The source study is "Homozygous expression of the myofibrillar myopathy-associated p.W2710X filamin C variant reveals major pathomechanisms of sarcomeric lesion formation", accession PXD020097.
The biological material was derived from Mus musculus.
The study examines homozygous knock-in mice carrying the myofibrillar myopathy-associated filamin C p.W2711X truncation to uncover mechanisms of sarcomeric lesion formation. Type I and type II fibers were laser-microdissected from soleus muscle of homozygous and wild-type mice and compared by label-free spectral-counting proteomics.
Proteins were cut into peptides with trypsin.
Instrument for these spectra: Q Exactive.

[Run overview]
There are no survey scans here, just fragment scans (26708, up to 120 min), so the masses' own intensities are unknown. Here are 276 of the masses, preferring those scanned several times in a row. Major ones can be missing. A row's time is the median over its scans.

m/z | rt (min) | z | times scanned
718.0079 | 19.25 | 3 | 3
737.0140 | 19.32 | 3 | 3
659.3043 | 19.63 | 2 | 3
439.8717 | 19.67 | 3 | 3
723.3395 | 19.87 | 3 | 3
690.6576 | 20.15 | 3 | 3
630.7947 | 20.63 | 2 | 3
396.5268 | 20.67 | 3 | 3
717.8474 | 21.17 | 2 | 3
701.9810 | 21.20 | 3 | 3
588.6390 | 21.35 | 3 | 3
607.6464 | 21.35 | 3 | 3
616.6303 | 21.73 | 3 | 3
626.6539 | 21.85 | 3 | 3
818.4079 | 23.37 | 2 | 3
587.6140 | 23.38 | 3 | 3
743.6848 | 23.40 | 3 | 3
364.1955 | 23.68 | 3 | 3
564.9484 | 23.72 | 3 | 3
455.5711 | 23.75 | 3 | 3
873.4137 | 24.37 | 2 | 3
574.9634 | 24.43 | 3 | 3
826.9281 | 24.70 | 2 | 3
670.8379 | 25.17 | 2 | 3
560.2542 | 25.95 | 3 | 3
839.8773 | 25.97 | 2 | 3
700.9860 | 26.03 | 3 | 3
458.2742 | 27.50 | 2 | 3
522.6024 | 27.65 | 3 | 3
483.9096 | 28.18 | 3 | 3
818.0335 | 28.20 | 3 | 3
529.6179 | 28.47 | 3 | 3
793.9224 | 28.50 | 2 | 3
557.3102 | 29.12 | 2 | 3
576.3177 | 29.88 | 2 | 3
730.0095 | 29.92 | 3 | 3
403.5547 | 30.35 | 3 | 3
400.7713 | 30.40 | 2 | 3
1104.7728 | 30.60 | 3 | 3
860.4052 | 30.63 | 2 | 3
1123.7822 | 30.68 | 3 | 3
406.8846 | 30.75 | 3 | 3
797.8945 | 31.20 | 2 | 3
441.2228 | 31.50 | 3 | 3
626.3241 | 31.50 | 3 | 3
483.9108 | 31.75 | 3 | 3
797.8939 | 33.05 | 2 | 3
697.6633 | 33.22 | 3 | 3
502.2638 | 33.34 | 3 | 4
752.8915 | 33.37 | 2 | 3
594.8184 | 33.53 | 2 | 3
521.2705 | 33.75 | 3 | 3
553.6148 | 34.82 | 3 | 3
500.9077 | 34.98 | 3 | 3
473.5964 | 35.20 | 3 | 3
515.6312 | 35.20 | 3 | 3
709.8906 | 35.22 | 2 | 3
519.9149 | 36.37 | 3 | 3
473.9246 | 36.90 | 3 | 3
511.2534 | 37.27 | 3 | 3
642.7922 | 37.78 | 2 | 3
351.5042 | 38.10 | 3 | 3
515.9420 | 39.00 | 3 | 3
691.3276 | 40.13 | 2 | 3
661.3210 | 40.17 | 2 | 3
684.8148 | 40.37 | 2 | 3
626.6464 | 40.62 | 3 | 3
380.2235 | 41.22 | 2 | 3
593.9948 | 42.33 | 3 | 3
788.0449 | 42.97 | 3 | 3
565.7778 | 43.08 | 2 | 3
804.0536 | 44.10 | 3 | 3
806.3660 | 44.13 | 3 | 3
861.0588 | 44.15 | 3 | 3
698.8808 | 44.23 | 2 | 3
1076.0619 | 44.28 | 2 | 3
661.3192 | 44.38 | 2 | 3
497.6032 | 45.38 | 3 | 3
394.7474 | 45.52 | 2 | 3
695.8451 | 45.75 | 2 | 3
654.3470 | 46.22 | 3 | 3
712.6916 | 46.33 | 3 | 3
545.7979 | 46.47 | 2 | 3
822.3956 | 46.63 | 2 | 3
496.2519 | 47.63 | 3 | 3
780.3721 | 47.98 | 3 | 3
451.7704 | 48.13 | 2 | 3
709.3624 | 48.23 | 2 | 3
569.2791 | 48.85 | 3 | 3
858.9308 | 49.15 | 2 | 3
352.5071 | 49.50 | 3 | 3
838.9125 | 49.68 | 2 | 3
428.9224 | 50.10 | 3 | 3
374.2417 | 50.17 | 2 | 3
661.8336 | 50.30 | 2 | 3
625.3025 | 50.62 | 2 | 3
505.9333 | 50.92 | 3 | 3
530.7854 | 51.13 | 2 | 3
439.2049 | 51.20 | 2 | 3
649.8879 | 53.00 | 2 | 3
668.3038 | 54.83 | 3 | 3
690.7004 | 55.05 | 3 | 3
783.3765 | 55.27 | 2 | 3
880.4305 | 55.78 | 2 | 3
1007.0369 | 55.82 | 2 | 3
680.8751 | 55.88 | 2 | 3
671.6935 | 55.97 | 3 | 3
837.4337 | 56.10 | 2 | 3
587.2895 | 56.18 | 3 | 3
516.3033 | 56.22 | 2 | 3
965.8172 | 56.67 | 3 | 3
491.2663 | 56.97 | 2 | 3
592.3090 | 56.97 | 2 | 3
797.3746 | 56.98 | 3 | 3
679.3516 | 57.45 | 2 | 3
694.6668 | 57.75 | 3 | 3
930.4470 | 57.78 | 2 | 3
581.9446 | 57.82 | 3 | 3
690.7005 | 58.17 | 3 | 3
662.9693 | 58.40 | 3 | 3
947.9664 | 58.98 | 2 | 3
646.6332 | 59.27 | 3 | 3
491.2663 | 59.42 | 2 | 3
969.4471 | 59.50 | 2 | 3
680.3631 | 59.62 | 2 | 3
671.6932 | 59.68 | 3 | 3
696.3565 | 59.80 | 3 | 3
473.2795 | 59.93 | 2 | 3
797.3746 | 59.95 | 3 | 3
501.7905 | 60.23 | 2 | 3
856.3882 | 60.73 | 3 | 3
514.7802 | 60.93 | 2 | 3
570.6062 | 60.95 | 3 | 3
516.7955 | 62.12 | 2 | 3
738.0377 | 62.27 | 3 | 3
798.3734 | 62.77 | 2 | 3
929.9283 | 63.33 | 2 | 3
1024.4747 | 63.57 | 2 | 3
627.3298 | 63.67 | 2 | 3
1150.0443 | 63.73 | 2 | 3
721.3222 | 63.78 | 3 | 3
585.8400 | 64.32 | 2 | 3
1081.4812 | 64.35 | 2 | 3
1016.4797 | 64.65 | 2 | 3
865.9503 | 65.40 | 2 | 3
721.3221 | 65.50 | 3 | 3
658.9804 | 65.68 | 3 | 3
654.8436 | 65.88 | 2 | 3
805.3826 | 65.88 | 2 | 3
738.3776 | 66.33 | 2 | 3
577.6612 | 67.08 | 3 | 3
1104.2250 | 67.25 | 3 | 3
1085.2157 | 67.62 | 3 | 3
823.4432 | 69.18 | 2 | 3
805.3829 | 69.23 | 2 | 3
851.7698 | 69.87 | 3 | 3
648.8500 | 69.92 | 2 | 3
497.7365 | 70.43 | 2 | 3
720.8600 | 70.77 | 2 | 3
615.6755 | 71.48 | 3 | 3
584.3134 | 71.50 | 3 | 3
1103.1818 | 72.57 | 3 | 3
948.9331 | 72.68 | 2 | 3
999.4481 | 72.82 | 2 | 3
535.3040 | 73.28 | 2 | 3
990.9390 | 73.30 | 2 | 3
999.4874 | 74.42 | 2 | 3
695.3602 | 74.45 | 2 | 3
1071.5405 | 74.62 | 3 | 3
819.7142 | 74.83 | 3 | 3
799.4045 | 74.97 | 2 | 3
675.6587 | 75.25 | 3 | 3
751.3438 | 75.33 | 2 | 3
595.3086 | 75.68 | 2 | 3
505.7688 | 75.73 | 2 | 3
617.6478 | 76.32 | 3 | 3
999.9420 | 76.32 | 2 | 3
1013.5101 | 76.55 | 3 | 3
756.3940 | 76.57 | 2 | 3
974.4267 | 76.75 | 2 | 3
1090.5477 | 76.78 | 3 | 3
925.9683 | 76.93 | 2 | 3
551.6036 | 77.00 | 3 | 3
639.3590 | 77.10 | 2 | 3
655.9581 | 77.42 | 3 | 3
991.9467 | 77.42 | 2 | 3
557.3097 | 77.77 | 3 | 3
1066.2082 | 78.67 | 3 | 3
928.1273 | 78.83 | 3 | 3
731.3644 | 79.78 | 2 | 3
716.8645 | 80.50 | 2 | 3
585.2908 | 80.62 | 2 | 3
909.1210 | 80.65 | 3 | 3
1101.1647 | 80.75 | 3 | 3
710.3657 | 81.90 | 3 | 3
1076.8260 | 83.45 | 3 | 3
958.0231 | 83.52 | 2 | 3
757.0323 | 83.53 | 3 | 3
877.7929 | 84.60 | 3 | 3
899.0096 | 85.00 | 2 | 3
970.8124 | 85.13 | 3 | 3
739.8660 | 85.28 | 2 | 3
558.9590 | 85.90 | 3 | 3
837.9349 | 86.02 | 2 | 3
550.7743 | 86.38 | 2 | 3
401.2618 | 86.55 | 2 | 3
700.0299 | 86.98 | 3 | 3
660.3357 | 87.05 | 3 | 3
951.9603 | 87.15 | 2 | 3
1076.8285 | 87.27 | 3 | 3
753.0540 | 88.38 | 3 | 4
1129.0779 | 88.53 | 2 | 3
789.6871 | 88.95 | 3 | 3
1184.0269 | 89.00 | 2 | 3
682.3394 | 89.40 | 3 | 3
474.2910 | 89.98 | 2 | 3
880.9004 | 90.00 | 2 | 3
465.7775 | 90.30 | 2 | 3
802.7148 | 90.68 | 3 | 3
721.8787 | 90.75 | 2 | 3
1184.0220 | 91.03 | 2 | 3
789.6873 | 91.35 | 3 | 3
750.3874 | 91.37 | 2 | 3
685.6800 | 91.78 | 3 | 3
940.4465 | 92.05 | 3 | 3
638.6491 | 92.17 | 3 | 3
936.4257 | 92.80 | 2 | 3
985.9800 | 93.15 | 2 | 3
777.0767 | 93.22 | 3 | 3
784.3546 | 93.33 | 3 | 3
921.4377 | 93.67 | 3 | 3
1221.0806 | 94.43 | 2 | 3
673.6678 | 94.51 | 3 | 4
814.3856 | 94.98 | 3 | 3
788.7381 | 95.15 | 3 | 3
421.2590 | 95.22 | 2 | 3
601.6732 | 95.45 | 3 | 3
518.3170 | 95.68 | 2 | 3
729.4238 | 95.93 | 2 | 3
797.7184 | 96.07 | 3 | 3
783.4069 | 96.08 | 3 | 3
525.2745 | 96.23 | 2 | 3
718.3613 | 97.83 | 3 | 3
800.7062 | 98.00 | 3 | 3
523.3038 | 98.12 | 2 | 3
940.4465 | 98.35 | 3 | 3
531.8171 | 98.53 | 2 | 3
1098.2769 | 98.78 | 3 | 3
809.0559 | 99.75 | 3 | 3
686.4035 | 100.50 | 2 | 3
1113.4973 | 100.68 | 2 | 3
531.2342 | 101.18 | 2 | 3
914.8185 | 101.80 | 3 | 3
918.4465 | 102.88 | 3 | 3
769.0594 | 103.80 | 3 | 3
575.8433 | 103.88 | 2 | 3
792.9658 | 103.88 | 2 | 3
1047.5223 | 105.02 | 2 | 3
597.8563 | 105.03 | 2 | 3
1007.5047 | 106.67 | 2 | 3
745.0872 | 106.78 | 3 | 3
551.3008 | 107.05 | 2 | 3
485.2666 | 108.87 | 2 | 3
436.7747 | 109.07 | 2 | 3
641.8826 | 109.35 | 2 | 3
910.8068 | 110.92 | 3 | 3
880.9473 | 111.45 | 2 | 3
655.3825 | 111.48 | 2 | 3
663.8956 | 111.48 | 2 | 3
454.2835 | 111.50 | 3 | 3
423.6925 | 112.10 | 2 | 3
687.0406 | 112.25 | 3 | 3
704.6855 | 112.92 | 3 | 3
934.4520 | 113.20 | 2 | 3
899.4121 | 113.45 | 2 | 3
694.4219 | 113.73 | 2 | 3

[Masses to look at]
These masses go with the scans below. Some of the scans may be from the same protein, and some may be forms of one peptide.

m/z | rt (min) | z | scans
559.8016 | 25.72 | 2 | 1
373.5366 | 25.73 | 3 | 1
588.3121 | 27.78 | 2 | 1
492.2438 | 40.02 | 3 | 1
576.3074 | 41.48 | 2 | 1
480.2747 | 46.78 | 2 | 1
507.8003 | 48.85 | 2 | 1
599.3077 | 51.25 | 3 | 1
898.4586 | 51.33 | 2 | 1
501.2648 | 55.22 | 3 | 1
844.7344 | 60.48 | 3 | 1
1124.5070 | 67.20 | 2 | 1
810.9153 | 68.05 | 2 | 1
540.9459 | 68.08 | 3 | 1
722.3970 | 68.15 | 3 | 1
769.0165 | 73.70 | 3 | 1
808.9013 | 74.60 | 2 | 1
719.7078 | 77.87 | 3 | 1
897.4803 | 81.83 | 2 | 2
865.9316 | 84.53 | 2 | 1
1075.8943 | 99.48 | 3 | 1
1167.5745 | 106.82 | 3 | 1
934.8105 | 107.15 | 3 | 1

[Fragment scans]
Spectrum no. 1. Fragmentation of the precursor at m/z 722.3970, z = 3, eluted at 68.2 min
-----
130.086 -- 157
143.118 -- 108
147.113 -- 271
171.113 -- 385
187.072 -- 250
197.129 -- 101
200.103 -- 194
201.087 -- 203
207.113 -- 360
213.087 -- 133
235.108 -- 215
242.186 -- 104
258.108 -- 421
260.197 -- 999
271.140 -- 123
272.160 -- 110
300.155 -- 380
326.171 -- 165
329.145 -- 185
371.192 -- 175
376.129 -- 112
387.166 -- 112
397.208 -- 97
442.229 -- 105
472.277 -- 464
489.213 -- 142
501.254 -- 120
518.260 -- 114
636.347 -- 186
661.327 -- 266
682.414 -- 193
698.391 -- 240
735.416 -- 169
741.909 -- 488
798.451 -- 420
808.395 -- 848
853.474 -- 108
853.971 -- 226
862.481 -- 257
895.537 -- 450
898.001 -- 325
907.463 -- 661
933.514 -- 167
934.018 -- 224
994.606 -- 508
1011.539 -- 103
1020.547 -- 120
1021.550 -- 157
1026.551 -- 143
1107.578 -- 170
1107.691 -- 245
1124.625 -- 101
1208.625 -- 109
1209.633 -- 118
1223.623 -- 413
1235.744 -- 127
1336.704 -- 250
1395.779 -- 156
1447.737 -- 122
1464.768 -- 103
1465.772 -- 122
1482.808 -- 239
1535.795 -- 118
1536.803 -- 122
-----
Call: LGEAAQLSC[Carbamidomethyl]QIVGRPLPDIK
Match probability: 0.99
Labelled peaks: {"y2": 260.20, "y9": 994.61, "y13²⁺": 741.91, "y4": 472.28, "y8": 895.54, "int(GEA)": 258.11, "y14²⁺": 798.45, "b2": 171.11, "b3": 300.16, "y16²⁺": 898.00, "y1": 147.11, "y15²⁺": 862.48, "int(GE)": 187.07, "y10": 1107.69, "y12²⁺": 698.39, "y13": 1482.81, "y15-NH3²⁺": 853.97, "y17²⁺ 13C": 934.02, "int(EA)": 201.09, "int(AQ)": 200.10, "y6": 682.41, "int(GEAA)": 329.15, "b4": 371.19, "y17²⁺": 933.51, "int(LPD)": 326.17, "y1-NH3": 130.09, "y12": 1395.78, "y19²⁺": 1026.55, "int(QLSC[Carbamidomethyl])": 489.21, "int(PD)": 213.09, "y11": 1235.74, "int(AAQ)": 271.14, "b14-H2O": 1465.77, "int(SC[Carbamidomethyl]Q)": 376.13, "a3": 272.16, "y15-H2O²⁺": 853.47, "a2": 143.12, "b5": 442.23, "y2-H2O": 242.19}

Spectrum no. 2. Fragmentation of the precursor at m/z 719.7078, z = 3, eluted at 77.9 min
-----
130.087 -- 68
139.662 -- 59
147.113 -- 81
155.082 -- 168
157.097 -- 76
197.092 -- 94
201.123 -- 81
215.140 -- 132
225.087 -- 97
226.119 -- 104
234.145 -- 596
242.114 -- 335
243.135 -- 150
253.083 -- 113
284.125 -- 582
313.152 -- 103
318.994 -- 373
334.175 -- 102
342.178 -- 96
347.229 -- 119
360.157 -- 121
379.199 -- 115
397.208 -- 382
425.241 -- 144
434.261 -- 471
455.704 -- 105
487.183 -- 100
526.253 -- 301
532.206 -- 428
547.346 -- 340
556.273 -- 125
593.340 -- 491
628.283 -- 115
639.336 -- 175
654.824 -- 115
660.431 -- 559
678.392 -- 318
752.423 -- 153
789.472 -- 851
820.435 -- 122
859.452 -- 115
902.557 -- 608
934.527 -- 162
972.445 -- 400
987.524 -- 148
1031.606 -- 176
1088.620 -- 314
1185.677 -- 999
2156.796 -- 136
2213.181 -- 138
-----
Call: [Carbamidomethyl]-DPFDKPSQPGELEILSISK
Match probability: 0.70
Could also be: none of these (prob. 0.30)
Labelled peaks: {"y11": 1185.68, "y7": 789.47, "y8": 902.56, "y2": 234.15, "int(PGE)": 284.13, "y6": 660.43, "y11²⁺": 593.34, "y4": 434.26, "b4": 532.21, "b8": 972.45, "int(PGEL)": 397.21, "y5": 547.35, "a2": 242.11, "y10": 1088.62, "int(PGELE)": 526.25, "y9": 1031.61, "int(PGELEI)": 639.34, "int(PG)": 155.08, "int(EL)": 243.14, "int(EL-CO)": 215.14, "int(PFD)": 360.16, "y3": 347.23, "b11²⁺": 628.28, "int(QP)": 226.12, "int(PSQ)": 313.15, "y1": 147.11, "int(LS)": 201.12, "y1-NH3": 130.09}

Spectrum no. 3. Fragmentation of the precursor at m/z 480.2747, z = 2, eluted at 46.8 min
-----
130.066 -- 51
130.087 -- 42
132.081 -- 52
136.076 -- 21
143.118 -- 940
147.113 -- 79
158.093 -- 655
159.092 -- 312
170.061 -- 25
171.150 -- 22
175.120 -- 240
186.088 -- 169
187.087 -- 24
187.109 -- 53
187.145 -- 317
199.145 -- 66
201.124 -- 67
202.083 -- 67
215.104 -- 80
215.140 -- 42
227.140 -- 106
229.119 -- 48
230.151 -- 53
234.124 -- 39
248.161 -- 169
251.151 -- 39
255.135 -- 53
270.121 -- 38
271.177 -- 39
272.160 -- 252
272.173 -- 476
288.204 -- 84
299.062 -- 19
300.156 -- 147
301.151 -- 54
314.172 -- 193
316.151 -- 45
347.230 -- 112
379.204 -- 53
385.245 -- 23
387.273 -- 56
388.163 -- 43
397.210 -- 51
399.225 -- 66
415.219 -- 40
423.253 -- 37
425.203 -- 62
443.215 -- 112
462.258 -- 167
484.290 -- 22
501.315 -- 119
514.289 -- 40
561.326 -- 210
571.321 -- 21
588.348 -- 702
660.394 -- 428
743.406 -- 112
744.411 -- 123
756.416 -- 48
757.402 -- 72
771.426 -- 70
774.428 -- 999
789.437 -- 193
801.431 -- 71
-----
Call: [Carbamidomethyl]-LEVVDVTK
Match probability: 0.85
Could also be: none of these (prob. 0.15)
Labelled peaks: {"a1": 143.12, "y6": 660.39, "a2": 272.16, "y5": 561.33, "y7": 789.44, "int(VVD)": 314.17, "y2": 248.16, "y4": 462.26, "b2": 300.16, "y3": 347.23, "int(EVVD)": 443.22, "y1": 147.11, "y7-H2O": 771.43, "b3": 399.23, "y2-H2O": 230.15, "int(DVT)": 316.15, "y1-NH3": 130.09, "int(VDVT)": 415.22}

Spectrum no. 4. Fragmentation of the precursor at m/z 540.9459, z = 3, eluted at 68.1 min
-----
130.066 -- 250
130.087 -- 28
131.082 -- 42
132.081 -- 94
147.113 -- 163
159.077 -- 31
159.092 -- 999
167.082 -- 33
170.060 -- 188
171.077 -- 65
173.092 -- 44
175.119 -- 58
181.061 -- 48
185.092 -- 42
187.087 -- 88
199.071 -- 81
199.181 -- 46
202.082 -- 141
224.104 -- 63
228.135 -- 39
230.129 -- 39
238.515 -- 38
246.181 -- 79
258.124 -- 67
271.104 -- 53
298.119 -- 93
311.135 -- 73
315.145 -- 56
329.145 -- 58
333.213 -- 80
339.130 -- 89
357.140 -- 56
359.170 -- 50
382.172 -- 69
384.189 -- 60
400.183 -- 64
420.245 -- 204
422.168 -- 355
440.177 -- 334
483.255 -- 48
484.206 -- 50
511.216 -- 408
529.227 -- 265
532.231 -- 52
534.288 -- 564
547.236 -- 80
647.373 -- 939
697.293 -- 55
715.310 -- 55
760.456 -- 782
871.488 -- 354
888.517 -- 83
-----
Call: ESGTTAWQLINSSVK
Match probability: 0.99
Labelled peaks: {"Imm-W": 159.09, "y6": 647.37, "y7": 760.46, "y5": 534.29, "y8-NH3": 871.49, "b6-H2O": 529.23, "y4": 420.25, "y1": 147.11, "int(NS)": 202.08, "y8": 888.52, "b2-H2O": 199.07, "b6": 547.24, "y3": 333.21, "y2": 246.18, "int(AW)": 258.12, "b4-H2O": 357.14, "int(WQ)": 315.15, "b7-H2O": 715.31, "int(TAW)": 359.17, "int(TA)": 173.09, "int(GT-CO)": 131.08, "int(AW-CO)": 230.13, "int(IN)": 228.14, "int(GT)": 159.08, "y1-NH3": 130.09}

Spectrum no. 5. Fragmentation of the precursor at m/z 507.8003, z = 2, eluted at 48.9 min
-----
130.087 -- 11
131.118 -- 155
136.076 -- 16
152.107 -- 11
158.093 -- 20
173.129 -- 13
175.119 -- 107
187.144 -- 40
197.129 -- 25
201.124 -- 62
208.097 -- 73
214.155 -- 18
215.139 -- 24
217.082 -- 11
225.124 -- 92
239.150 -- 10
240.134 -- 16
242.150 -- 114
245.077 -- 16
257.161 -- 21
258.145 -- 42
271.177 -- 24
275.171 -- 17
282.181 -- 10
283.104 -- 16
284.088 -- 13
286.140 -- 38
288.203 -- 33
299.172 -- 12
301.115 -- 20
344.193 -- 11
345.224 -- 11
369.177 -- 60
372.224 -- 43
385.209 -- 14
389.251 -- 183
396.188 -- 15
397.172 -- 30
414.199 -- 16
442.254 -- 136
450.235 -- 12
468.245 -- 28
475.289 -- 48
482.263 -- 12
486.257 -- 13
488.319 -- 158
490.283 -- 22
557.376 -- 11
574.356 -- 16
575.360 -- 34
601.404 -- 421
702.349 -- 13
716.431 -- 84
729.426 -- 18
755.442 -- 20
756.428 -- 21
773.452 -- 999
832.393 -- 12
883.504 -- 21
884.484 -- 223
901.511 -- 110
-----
Call: LQGDLVTIR
Match probability: 0.99
Labelled peaks: {"y7": 773.45, "y5": 601.40, "y8-NH3": 884.48, "y3": 389.25, "y4": 488.32, "y8-H2O²⁺": 442.25, "b2": 242.15, "y8": 901.51, "y1": 175.12, "b2-NH3": 225.12, "y6": 716.43, "int(VT)": 201.12, "y3-NH3": 372.22, "int(TI-CO)": 187.14, "int(GDL)": 286.14, "y2": 288.20, "b4-NH3": 397.17, "int(TI-H2O)": 197.13, "int(TI)": 215.14, "a3": 271.18, "y8-H2O": 883.50, "y7-NH3": 756.43, "int(QGD)": 301.12, "y7-H2O": 755.44, "y1-NH3": 158.09, "a2": 214.16, "b4": 414.20, "b4-H2O": 396.19, "int(GDLV)": 385.21, "int(VT-CO)": 173.13, "b3": 299.17}

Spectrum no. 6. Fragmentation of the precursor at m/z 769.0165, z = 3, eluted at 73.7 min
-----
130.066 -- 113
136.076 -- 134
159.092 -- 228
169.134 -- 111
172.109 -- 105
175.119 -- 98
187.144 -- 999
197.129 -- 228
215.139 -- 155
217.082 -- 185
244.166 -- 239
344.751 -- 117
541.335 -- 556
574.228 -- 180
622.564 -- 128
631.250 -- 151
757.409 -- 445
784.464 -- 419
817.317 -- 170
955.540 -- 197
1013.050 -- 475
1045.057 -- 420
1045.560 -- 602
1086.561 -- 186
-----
Call: [Carbamidomethyl]-C[Carbamidomethyl]ENLGGESEWSEISEPVTPK
Match probability: 0.30
Could also be: C[Carbamidomethyl]E[Carbamidomethyl]NLGGESEWSEISEPVTPK (prob. 0.05); none of these (prob. 0.65)
These differ only in where the modification sits.
Labelled peaks (top candidate): {"y5": 541.34, "y7": 757.41, "y2": 244.17, "Imm-W": 159.09, "y10": 1086.56, "b4": 574.23, "b7": 817.32, "b5": 631.25}

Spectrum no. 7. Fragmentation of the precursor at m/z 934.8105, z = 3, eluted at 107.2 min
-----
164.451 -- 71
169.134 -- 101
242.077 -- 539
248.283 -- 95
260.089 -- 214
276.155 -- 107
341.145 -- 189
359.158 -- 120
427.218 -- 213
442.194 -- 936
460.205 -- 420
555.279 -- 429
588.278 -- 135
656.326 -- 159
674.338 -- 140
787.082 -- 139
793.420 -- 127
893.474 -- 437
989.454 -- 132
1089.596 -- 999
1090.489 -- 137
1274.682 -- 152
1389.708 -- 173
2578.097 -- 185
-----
Call: [Carbamidomethyl]-DSVTITWEIPTIDGGAPVNNYIIEK
Match probability: 0.40
Could also be: none of these (prob. 0.60)
Labelled peaks: {"y9": 1089.60, "b4-H2O": 442.19, "b2-H2O": 242.08, "y7": 893.47, "b5-H2O": 555.28, "b4": 460.21, "b2": 260.09, "int(PTID)": 427.22, "b3-H2O": 341.15, "y13": 1389.71, "b6-H2O": 656.33, "y12": 1274.68, "b6": 674.34, "int(PVNNY)": 588.28, "b8": 989.45, "y15-H2O²⁺": 793.42, "b3": 359.16, "y2": 276.16}

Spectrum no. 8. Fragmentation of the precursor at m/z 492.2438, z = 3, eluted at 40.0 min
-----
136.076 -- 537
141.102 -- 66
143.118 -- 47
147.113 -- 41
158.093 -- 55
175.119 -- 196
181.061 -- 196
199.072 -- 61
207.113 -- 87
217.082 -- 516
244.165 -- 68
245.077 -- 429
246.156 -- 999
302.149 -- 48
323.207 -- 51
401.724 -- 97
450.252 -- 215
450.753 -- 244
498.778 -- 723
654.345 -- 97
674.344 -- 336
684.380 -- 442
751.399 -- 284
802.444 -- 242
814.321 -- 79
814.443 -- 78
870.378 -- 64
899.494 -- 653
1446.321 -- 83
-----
Call: DEYAPPKAELDAR
Match probability: 0.99
Labelled peaks: {"y2": 246.16, "y9²⁺": 498.78, "y8": 899.49, "Imm-Y": 136.08, "a2": 217.08, "b2": 245.08, "y6": 674.34, "y8²⁺ 13C": 450.75, "y7": 802.44, "y8²⁺": 450.25, "y1": 175.12, "y7²⁺": 401.72, "int(PKAELD)": 654.35, "y1-NH3": 158.09, "int(PPK)": 323.21}

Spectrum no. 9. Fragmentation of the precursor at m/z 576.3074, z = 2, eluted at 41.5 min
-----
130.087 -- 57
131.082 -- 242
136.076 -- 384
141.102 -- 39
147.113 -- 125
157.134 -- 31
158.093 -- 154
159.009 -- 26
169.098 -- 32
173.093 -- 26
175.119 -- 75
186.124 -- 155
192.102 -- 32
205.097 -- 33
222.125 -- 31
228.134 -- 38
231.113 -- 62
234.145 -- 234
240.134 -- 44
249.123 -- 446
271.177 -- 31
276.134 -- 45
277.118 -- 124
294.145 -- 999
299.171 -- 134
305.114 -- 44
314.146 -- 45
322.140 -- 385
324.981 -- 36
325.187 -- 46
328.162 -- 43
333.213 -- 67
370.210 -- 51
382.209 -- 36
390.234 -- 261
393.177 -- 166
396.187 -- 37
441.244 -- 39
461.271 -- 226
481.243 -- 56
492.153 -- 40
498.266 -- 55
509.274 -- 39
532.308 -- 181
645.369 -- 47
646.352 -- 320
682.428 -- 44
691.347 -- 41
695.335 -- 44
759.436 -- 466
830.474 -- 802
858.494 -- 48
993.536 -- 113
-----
Call: [Carbamidomethyl]-TYALNAAGVSK
Match probability: 0.70
Could also be: none of these (prob. 0.30)
Labelled peaks: {"a2": 294.15, "y9": 830.47, "y8": 759.44, "b2": 322.14, "Imm-Y": 136.08, "y7": 646.35, "y4": 390.23, "a1": 131.08, "y2": 234.15, "y5": 461.27, "y6": 532.31, "b3": 393.18, "int(ALN)": 299.17, "y1": 147.11, "y10": 993.54, "y3": 333.21, "y1-NH3": 130.09, "int(ALNA)": 370.21, "int(NAAG)": 314.15, "b6": 691.35, "int(LN)": 228.13}

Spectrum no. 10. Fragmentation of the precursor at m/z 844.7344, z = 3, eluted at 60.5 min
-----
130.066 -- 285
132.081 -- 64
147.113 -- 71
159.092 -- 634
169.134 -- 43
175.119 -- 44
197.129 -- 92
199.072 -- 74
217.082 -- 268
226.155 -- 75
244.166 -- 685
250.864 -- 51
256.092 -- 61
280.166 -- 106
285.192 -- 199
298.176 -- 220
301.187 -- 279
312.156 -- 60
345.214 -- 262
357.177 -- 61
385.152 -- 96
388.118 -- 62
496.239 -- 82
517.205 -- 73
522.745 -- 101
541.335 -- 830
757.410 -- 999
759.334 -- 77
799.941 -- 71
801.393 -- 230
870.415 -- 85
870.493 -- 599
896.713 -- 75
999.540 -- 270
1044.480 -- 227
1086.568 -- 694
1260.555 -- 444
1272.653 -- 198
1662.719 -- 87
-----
Call: [Carbamidomethyl]-VKC[Carbamidomethyl]ENLGGESEWSEISEPVTPK
Match probability: 0.60
Could also be: VK[Carbamidomethyl]C[Carbamidomethyl]ENLGGESEWSEISEPVTPK (prob. 0.10); none of these (prob. 0.30)
These differ only in where the modification sits.
Labelled peaks (top candidate): {"y7": 757.41, "y5": 541.34, "y10": 1086.57, "y2": 244.17, "Imm-W": 159.09, "y8": 870.49, "b11": 1260.56, "y9": 999.54, "int(ES)": 217.08, "y3": 345.21, "b6": 801.39, "b9": 1044.48, "int(PVT)": 298.18, "b2": 285.19, "y11": 1272.65, "int(PVT-H2O)": 280.17, "b9²⁺": 522.75, "int(PV)": 197.13, "b14": 1662.72, "y2-H2O": 226.16, "int(ES-H2O)": 199.07, "int(C[Carbamidomethyl]ENL)": 517.21, "y1": 147.11, "int(ENL)": 357.18, "int(PV-CO)": 169.13}

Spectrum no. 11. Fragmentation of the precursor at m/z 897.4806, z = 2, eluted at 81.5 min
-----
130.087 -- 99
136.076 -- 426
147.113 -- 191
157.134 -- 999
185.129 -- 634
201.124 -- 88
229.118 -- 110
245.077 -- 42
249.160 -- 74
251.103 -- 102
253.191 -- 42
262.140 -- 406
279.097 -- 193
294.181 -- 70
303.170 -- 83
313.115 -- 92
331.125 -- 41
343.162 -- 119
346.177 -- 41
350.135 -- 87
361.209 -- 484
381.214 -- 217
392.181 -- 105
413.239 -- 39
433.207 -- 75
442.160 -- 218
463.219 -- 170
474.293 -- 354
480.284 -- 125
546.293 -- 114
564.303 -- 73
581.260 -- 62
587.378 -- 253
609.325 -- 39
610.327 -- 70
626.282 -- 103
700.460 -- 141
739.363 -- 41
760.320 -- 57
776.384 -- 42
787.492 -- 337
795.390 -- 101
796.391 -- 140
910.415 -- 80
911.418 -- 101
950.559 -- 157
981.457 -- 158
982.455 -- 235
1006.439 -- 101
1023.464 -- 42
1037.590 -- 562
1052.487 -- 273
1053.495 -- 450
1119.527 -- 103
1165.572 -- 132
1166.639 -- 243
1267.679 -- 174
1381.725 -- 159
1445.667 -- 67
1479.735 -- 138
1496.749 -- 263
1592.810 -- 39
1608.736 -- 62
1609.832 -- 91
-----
Call: AIIDNTESYSLLIVDK
Match probability: 0.99
Labelled peaks: {"a2": 157.13, "b2": 185.13, "y9": 1037.59, "y3": 361.21, "Imm-Y": 136.08, "y2": 262.14, "y4": 474.29, "y7": 787.49, "y13": 1496.75, "y5": 587.38, "y10": 1166.64, "y1": 147.11, "y11": 1267.68, "y12": 1381.73, "y8": 950.56, "y6": 700.46, "y13-NH3": 1479.74, "int(IDN)": 343.16, "int(ID)": 229.12, "int(SY)": 251.10, "y1-NH3": 130.09, "int(DNT-H2O)": 313.12, "y14": 1609.83, "int(SL)": 201.12, "int(DNT)": 331.13, "b7-H2O": 739.36, "y14-NH3": 1592.81, "b4": 413.24}
Apparently also in the isolation window: AIYDYIAADADEVSFK (2+, m/z 895.93): y2 294.18, y3 381.21, b4 463.22, y4 480.28, y5 609.33, b5 626.28, y7 795.39, y8 910.42, y9 981.46, y10 1052.49, y11 1165.57

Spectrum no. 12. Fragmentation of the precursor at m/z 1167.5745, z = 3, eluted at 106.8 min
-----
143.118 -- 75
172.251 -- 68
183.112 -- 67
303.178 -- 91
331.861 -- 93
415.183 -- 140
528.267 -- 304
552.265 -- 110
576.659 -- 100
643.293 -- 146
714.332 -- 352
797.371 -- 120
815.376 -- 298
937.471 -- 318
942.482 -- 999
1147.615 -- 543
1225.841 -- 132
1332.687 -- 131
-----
Call: [Carbamidomethyl]-IDEIDATSVTISWEPPELDGGAPLSGYVVEQR
Match probability: 0.40
Could also be: none of these (prob. 0.60)
Labelled peaks: {"y18²⁺": 942.48, "y10": 1147.62, "b6": 714.33, "y8": 937.47, "b4": 528.27, "b7": 815.38, "b5": 643.29, "b3": 415.18, "y13": 1332.69, "b7-H2O": 797.37, "int(PPELD)": 552.27, "y2": 303.18, "a1": 143.12}

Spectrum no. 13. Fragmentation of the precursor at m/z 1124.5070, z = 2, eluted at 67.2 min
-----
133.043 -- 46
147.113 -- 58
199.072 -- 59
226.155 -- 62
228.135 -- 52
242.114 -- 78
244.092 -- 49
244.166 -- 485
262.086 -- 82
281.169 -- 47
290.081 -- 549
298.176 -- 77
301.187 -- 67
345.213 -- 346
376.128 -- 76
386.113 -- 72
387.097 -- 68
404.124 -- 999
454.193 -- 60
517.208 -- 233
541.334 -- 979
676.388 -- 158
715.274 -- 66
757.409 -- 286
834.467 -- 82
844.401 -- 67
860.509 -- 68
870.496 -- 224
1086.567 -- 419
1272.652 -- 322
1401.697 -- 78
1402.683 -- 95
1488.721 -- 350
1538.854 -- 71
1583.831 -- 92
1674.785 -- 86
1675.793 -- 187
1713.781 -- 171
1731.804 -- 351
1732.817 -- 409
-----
Call: C[Carbamidomethyl]ENLGGESEWSEISEPVTPK
Match probability: 0.99
Labelled peaks: {"b3": 404.12, "y5": 541.33, "b2": 290.08, "y2": 244.17, "y10": 1086.57, "y16 13C": 1732.82, "y16": 1731.80, "y13": 1488.72, "y3": 345.21, "y11": 1272.65, "y7": 757.41, "b4": 517.21, "y8": 870.50, "y15": 1674.79, "a2": 262.09, "y12": 1401.70, "int(PVT)": 298.18, "a3": 376.13, "b3-H2O": 386.11, "b3-NH3": 387.10, "y2-H2O": 226.16, "y1": 147.11, "int(NL)": 228.14, "int(EN)": 244.09, "a1": 133.04}

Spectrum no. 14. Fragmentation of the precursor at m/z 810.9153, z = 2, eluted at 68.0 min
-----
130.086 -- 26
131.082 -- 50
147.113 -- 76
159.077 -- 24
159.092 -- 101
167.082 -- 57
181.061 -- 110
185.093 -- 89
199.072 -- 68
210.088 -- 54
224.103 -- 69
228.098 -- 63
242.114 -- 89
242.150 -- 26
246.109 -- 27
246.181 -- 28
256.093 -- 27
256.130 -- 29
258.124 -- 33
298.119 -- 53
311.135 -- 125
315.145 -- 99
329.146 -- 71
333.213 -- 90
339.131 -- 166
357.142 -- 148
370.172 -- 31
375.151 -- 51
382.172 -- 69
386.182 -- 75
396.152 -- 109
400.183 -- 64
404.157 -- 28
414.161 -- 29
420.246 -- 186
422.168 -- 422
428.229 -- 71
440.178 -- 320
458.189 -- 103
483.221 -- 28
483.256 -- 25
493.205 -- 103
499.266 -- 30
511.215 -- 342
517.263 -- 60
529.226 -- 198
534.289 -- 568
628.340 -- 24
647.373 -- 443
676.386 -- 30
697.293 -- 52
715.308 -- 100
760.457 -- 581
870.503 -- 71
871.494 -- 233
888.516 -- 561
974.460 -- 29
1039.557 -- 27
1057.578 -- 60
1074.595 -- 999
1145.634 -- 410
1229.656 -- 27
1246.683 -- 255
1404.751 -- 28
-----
Same neutral mass as scan 4, in a different charge state and at about the same time. Shared peaks include scan 4's y1, y2, y3, y4, y5, y6, y7 and y8.
Call: ESGTTAWQLINSSVK
Match probability: 0.99
Labelled peaks: {"y9": 1074.60, "y7": 760.46, "y5": 534.29, "y8": 888.52, "y6": 647.37, "y10": 1145.63, "y11": 1246.68, "y8-NH3": 871.49, "b6-H2O": 529.23, "y4": 420.25, "b4-H2O": 357.14, "b5-H2O": 458.19, "Imm-W": 159.09, "b7-H2O": 715.31, "int(WQ)": 315.15, "y3": 333.21, "y1": 147.11, "int(AWQ)": 386.18, "int(WQL)": 428.23, "y8-H2O": 870.50, "b2-H2O": 199.07, "y9-NH3": 1057.58, "y5-NH3": 517.26, "b4": 375.15, "int(GT-CO)": 131.08, "int(AW)": 258.12, "int(AWQL)": 499.27, "b9": 974.46, "y13": 1404.75, "y2": 246.18, "y11-NH3": 1229.66, "b3-H2O": 256.09, "a3": 246.11, "y1-NH3": 130.09, "int(QL)": 242.15, "int(GT)": 159.08}

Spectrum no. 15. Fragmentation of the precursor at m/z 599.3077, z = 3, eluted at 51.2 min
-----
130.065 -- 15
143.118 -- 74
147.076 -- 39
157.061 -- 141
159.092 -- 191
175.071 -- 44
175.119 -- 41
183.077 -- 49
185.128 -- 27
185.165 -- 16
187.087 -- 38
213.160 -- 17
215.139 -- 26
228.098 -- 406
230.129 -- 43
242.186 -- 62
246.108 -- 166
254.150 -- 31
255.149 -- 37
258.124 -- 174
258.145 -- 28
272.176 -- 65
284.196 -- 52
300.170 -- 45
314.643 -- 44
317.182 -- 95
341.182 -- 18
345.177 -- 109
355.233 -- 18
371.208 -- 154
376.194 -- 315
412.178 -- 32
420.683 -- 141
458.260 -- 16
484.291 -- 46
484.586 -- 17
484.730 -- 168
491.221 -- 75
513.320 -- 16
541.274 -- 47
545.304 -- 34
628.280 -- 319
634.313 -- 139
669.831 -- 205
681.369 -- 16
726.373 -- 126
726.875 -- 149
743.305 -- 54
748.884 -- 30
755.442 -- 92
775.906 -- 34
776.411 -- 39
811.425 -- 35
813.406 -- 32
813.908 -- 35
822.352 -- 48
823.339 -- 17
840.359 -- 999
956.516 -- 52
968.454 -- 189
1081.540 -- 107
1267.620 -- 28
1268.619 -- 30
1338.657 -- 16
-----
Call: SSAVLAWLKPDHDGGSR
Match probability: 0.99
Labelled peaks: {"y8": 840.36, "b3-H2O": 228.10, "y6": 628.28, "y4": 376.19, "y12²⁺": 669.83, "Imm-W": 159.09, "y9": 968.45, "int(AW)": 258.12, "y9²⁺": 484.73, "b3": 246.11, "int(LAW)": 371.21, "y13²⁺ 13C": 726.88, "y8²⁺": 420.68, "b2-H2O": 157.06, "y11²⁺": 634.31, "y13²⁺": 726.37, "b4": 345.18, "y10": 1081.54, "a4": 317.18, "y5": 491.22, "int(WL-CO)": 272.18, "int(LK)": 242.19, "y7": 743.31, "int(AVL)": 284.20, "y8-H2O": 822.35, "y10²⁺": 541.27, "int(LAWL)": 484.29, "int(WL)": 300.17, "b2": 175.07, "y6²⁺": 314.64, "int(AW-CO)": 230.13, "y1": 175.12, "y14²⁺ 13C": 776.41, "a2": 147.08, "y15²⁺": 811.43, "y14²⁺": 775.91, "y11 13C": 1268.62, "y11": 1267.62, "int(SAV)": 258.15, "int(LA)": 185.13, "int(KPD)": 341.18, "int(AVLA)": 355.23, "int(VL)": 213.16, "y8-NH3": 823.34, "y12": 1338.66, "int(VL-CO)": 185.17, "b5": 458.26}

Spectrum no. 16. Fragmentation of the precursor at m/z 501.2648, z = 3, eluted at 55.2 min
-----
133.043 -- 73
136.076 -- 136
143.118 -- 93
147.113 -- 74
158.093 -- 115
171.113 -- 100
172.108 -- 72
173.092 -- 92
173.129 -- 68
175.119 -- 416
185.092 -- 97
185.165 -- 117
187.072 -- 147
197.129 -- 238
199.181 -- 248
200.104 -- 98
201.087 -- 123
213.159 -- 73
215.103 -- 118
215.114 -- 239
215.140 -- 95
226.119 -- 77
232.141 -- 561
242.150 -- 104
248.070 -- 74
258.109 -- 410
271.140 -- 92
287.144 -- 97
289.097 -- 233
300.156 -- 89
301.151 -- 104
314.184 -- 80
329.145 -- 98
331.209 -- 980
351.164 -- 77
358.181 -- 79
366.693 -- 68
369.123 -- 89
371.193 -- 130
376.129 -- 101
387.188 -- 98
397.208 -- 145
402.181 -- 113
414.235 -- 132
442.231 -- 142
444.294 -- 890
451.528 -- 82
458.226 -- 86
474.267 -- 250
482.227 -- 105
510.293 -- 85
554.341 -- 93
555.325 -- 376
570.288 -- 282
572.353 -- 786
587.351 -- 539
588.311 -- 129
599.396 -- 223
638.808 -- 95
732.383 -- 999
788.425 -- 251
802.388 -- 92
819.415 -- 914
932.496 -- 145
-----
Relative to scan 1, the neutral mass is about 663.40 Da lighter. Recurring here: that scan's b2, b3, b4 and b5. Moved by the same mass: that scan's y8 to 232.14 (y2 here), y9 to 331.21 (y3 here), y10 to 444.29 (y4 here), y11 to 572.35 (y5 here), y12 to 732.38 (y6 here).
Call: LGEAAQLSC[Carbamidomethyl]QIVGR
Match probability: 0.99
Labelled peaks: {"y6": 732.38, "y3": 331.21, "y7": 819.42, "y4": 444.29, "y5": 572.35, "y2": 232.14, "y1": 175.12, "int(GEA)": 258.11, "y5-NH3": 555.33, "b6": 570.29, "y2-NH3": 215.11, "int(C[Carbamidomethyl]Q)": 289.10, "int(GE)": 187.07, "y8": 932.50, "b5": 442.23, "a5": 414.24, "b4": 371.19, "int(EA)": 201.09, "int(IV-CO)": 185.17, "y1-NH3": 158.09, "int(C[Carbamidomethyl]QI)": 402.18, "int(QL)": 242.15, "int(SC[Carbamidomethyl]Q)": 376.13, "b2": 171.11, "int(AQ)": 200.10, "int(GEAA)": 329.15, "a2": 143.12, "y7-NH3": 802.39, "int(EA-CO)": 173.09, "int(AAQ)": 271.14, "b3": 300.16, "y3-NH3": 314.18, "y6-NH3²⁺": 358.18, "int(SC[Carbamidomethyl])": 248.07, "Imm-C(cam)": 133.04, "int(IV)": 213.16, "int(AQ-CO)": 172.11, "y6²⁺": 366.69}

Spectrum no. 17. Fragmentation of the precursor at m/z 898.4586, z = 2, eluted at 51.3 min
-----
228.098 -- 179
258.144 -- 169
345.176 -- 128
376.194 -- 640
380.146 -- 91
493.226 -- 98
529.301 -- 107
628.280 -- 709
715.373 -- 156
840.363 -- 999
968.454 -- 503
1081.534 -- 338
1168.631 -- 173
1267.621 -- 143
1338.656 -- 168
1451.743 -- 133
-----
The same neutral mass as scan 15, in a different charge state and at about the same time. The peaks in common include scan 15's b4, y4, y6, y8, y9, y10, y11 and y12.
Call: SSAVLAWLKPDHDGGSR
Match probability: 0.99
Labelled peaks: {"y8": 840.36, "y6": 628.28, "y4": 376.19, "y9": 968.45, "y10": 1081.53, "b3-H2O": 228.10, "b11": 1168.63, "int(SAV)": 258.14, "y12": 1338.66, "b7": 715.37, "y11": 1267.62, "y13": 1451.74, "b4": 345.18, "b6": 529.30}

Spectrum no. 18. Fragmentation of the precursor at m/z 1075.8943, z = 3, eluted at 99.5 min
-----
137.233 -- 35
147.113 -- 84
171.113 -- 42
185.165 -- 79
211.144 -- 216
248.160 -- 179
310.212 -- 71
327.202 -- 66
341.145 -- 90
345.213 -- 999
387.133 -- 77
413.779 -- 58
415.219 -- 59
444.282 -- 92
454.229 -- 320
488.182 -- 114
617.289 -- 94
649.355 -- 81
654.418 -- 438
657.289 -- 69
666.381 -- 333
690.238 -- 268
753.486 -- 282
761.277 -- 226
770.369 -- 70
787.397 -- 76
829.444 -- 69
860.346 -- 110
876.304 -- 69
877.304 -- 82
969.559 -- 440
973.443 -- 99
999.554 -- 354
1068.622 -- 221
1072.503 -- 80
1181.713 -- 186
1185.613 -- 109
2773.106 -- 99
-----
Call: VLPENIYGIGEPC[Carbamidomethyl]ETSDAVLVSEVPLVPTK
Match probability: 0.90
Labelled peaks: {"y3": 345.21, "y9": 969.56, "y6": 654.42, "b9": 999.55, "b6": 666.38, "int(LPEN)": 454.23, "y7": 753.49, "int(PC[Carbamidomethyl]ETSD)": 690.24, "y10": 1068.62, "int(LP)": 211.14, "y11": 1181.71, "y2": 248.16, "int(PC[Carbamidomethyl]ET)": 488.18, "b11": 1185.61, "int(PENIY)": 617.29, "y4": 444.28, "int(PEN)": 341.15, "y1": 147.11, "b6-NH3": 649.36, "a2": 185.17, "int(EPC[Carbamidomethyl])": 387.13, "b3": 310.21, "b7": 829.44, "y3-H2O": 327.20, "int(VSEV)": 415.22, "int(GI)": 171.11}

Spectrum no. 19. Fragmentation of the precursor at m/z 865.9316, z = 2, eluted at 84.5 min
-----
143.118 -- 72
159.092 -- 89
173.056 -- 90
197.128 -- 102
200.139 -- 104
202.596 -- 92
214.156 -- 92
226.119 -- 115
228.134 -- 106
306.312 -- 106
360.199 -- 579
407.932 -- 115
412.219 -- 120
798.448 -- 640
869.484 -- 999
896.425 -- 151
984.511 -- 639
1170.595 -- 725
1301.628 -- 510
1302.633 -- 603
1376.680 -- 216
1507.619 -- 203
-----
Call: GSATLMWDAPLLDGGAR
Match probability: 0.90
Labelled peaks: {"y9": 869.48, "y11": 1170.60, "y8": 798.45, "y10": 984.51, "y12 13C": 1302.63, "y4": 360.20, "y12": 1301.63, "b5-H2O": 412.22, "int(DG)": 173.06, "Imm-W": 159.09}

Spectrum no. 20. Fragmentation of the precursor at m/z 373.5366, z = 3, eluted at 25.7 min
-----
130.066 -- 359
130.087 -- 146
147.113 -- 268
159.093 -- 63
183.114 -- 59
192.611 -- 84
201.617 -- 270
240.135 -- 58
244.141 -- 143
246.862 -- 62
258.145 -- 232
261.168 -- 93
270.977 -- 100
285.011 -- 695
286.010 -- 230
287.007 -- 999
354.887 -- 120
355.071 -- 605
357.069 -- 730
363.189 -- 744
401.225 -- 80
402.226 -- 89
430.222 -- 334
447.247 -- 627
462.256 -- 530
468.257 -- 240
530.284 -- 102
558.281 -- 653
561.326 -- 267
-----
Call: RSWQVVSEK
Match probability: 0.99
Labelled peaks: {"y3": 363.19, "b4": 558.28, "y4": 462.26, "b3": 430.22, "y1": 147.11, "y5": 561.33, "y2-H2O": 258.15, "y1-NH3": 130.09, "b2": 244.14, "a4": 530.28, "a3": 402.23, "Imm-W": 159.09}

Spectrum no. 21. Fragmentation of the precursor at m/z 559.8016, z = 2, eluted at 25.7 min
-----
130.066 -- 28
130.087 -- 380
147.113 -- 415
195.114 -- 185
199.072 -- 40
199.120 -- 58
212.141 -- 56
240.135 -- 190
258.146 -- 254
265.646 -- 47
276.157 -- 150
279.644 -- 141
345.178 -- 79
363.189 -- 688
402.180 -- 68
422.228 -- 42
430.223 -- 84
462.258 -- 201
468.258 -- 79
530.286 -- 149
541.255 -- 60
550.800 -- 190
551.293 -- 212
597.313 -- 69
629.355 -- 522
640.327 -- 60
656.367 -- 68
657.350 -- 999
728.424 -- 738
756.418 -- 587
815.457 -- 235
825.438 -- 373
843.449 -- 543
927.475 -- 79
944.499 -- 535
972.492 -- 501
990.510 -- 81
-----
The same neutral mass as scan 20, at another charge and at about the same time. Recurring here: scan 20's b3, y1, y3 and y4.
Call: RSWQVVSEK
Match probability: 0.99
Labelled peaks: {"b5": 657.35, "a6": 728.42, "y3": 363.19, "b6": 756.42, "b7": 843.45, "a8": 944.50, "a5": 629.36, "b8": 972.49, "y1": 147.11, "y1-NH3": 130.09, "b7-H2O": 825.44, "y2-H2O": 258.15, "a7": 815.46, "parent-NH3²⁺": 551.29, "y4": 462.26, "parent-H2O²⁺": 550.80, "y2": 276.16, "b4²⁺": 279.64, "b3": 430.22, "y3-H2O": 345.18, "int(SWQ)": 402.18, "b4-NH3": 541.26, "b5-NH3": 640.33, "b7²⁺": 422.23}

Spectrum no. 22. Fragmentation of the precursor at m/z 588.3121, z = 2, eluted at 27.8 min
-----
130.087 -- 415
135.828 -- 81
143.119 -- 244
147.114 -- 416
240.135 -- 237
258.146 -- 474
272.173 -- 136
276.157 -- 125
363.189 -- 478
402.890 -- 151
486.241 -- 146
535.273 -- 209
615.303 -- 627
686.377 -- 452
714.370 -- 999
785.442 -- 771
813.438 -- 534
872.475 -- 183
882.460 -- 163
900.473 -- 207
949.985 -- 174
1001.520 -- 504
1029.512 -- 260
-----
Against scan 21, the neutral mass is about 57.02 Da heavier. The peaks in common include that scan's y1, y2 and y3. Moved by the same mass: scan 21's b5 to 714.37, b6 to 813.44, b7 to 900.47, b8 to 1029.51.
Call: [Carbamidomethyl]-RSWQVVSEK
Match probability: 0.70
Could also be: none of these (prob. 0.30)
Labelled peaks: {"b5": 714.37, "a6": 785.44, "b4": 615.30, "b6": 813.44, "a8": 1001.52, "y3": 363.19, "y2-H2O": 258.15, "a5": 686.38, "y1": 147.11, "y1-NH3": 130.09, "b8": 1029.51, "b7": 900.47, "a7": 872.48, "b7-H2O": 882.46, "y2": 276.16}

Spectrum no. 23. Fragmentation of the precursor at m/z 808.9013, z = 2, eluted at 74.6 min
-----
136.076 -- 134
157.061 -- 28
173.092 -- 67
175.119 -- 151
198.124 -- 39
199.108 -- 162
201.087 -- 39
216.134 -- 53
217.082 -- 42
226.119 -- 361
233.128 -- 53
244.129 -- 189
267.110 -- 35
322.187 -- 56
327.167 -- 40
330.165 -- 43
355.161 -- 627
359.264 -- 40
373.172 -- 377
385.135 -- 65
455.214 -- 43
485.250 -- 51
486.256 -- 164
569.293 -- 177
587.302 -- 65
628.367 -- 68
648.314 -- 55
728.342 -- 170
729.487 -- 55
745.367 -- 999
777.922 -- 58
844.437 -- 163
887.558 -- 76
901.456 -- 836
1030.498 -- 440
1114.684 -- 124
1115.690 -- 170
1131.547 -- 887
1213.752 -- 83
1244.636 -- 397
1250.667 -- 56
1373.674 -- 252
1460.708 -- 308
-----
Call: [Carbamidomethyl]-VSELTEGVPYYFR
Match probability: 0.90
Labelled peaks: {"y5": 745.37, "y9": 1131.55, "y7": 901.46, "b3-H2O": 355.16, "y8": 1030.50, "y10": 1244.64, "b3": 373.17, "b2-H2O": 226.12, "y12": 1460.71, "y11": 1373.67, "b2": 244.13, "b5-H2O": 569.29, "y5-NH3": 728.34, "b4": 486.26, "y6": 844.44, "y1": 175.12, "Imm-Y": 136.08, "b5": 587.30, "y2": 322.19, "y4": 648.31, "a2": 216.13, "y3": 485.25, "int(SEL)": 330.17, "int(SE)": 217.08}

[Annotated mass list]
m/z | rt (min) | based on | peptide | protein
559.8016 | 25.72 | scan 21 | RSWQVVSEK | Ttn
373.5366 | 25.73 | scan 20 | RSWQVVSEK | Ttn
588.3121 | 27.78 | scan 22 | [Carbamidomethyl]-RSWQVVSEK (uncertain) | Ttn, if the peptide is right
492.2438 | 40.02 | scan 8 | DEYAPPKAELDAR | Ttn
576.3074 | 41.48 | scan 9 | [Carbamidomethyl]-TYALNAAGVSK (uncertain) | Ttn, if the peptide is right
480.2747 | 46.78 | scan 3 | [Carbamidomethyl]-LEVVDVTK | Ttn
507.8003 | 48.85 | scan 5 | LQGDLVTIR | Ttn
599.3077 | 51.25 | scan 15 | SSAVLAWLKPDHDGGSR | Ttn
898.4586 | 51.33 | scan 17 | SSAVLAWLKPDHDGGSR | Ttn
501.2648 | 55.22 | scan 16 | LGEAAQLSC[Carbamidomethyl]QIVGR | Ttn
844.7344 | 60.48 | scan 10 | [Carbamidomethyl]-VKC[Carbamidomethyl]ENLGGESEWSEISEPVTPK (uncertain) | Ttn, if the peptide is right
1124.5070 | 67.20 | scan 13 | C[Carbamidomethyl]ENLGGESEWSEISEPVTPK | Ttn
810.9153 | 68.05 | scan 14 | ESGTTAWQLINSSVK | Ttn
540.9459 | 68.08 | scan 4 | ESGTTAWQLINSSVK | Ttn
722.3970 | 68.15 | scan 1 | LGEAAQLSC[Carbamidomethyl]QIVGRPLPDIK | Ttn
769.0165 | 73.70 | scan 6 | [Carbamidomethyl]-C[Carbamidomethyl]ENLGGESEWSEISEPVTPK (only a guess) | Ttn, if the peptide is right
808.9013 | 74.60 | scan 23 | [Carbamidomethyl]-VSELTEGVPYYFR | Ttn
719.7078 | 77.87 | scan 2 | [Carbamidomethyl]-DPFDKPSQPGELEILSISK (uncertain) | Ttn, if the peptide is right
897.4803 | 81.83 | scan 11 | AIIDNTESYSLLIVDK | Ttn
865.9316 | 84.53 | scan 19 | GSATLMWDAPLLDGGAR | Ttn
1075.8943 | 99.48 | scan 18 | VLPENIYGIGEPC[Carbamidomethyl]ETSDAVLVSEVPLVPTK | Ttn
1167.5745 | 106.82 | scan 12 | [Carbamidomethyl]-IDEIDATSVTISWEPPELDGGAPLSGYVVEQR (only a guess) | Ttn, if the peptide is right
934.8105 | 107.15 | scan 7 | [Carbamidomethyl]-DSVTITWEIPTIDGGAPVNNYIIEK (only a guess) | Ttn, if the peptide is right

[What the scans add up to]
- Scans 1, 3, 4, 5, 8, 11, 13, 14, 15, 16, 17, 18, 19, 20, 21 and 23: 13 peptides of Titin (Ttn, A2ASS6). These scans cover residues 30252-30268, 30282-30290, 30298-30310, 30349-30365, 30571-30585, 30828-30849, 31280-31295, 31400-31437, 32335-32354 and 32690-32709 of its 35213 residues. Scans 2, 6, 7, 9, 10, 12 and 22 may belong here too.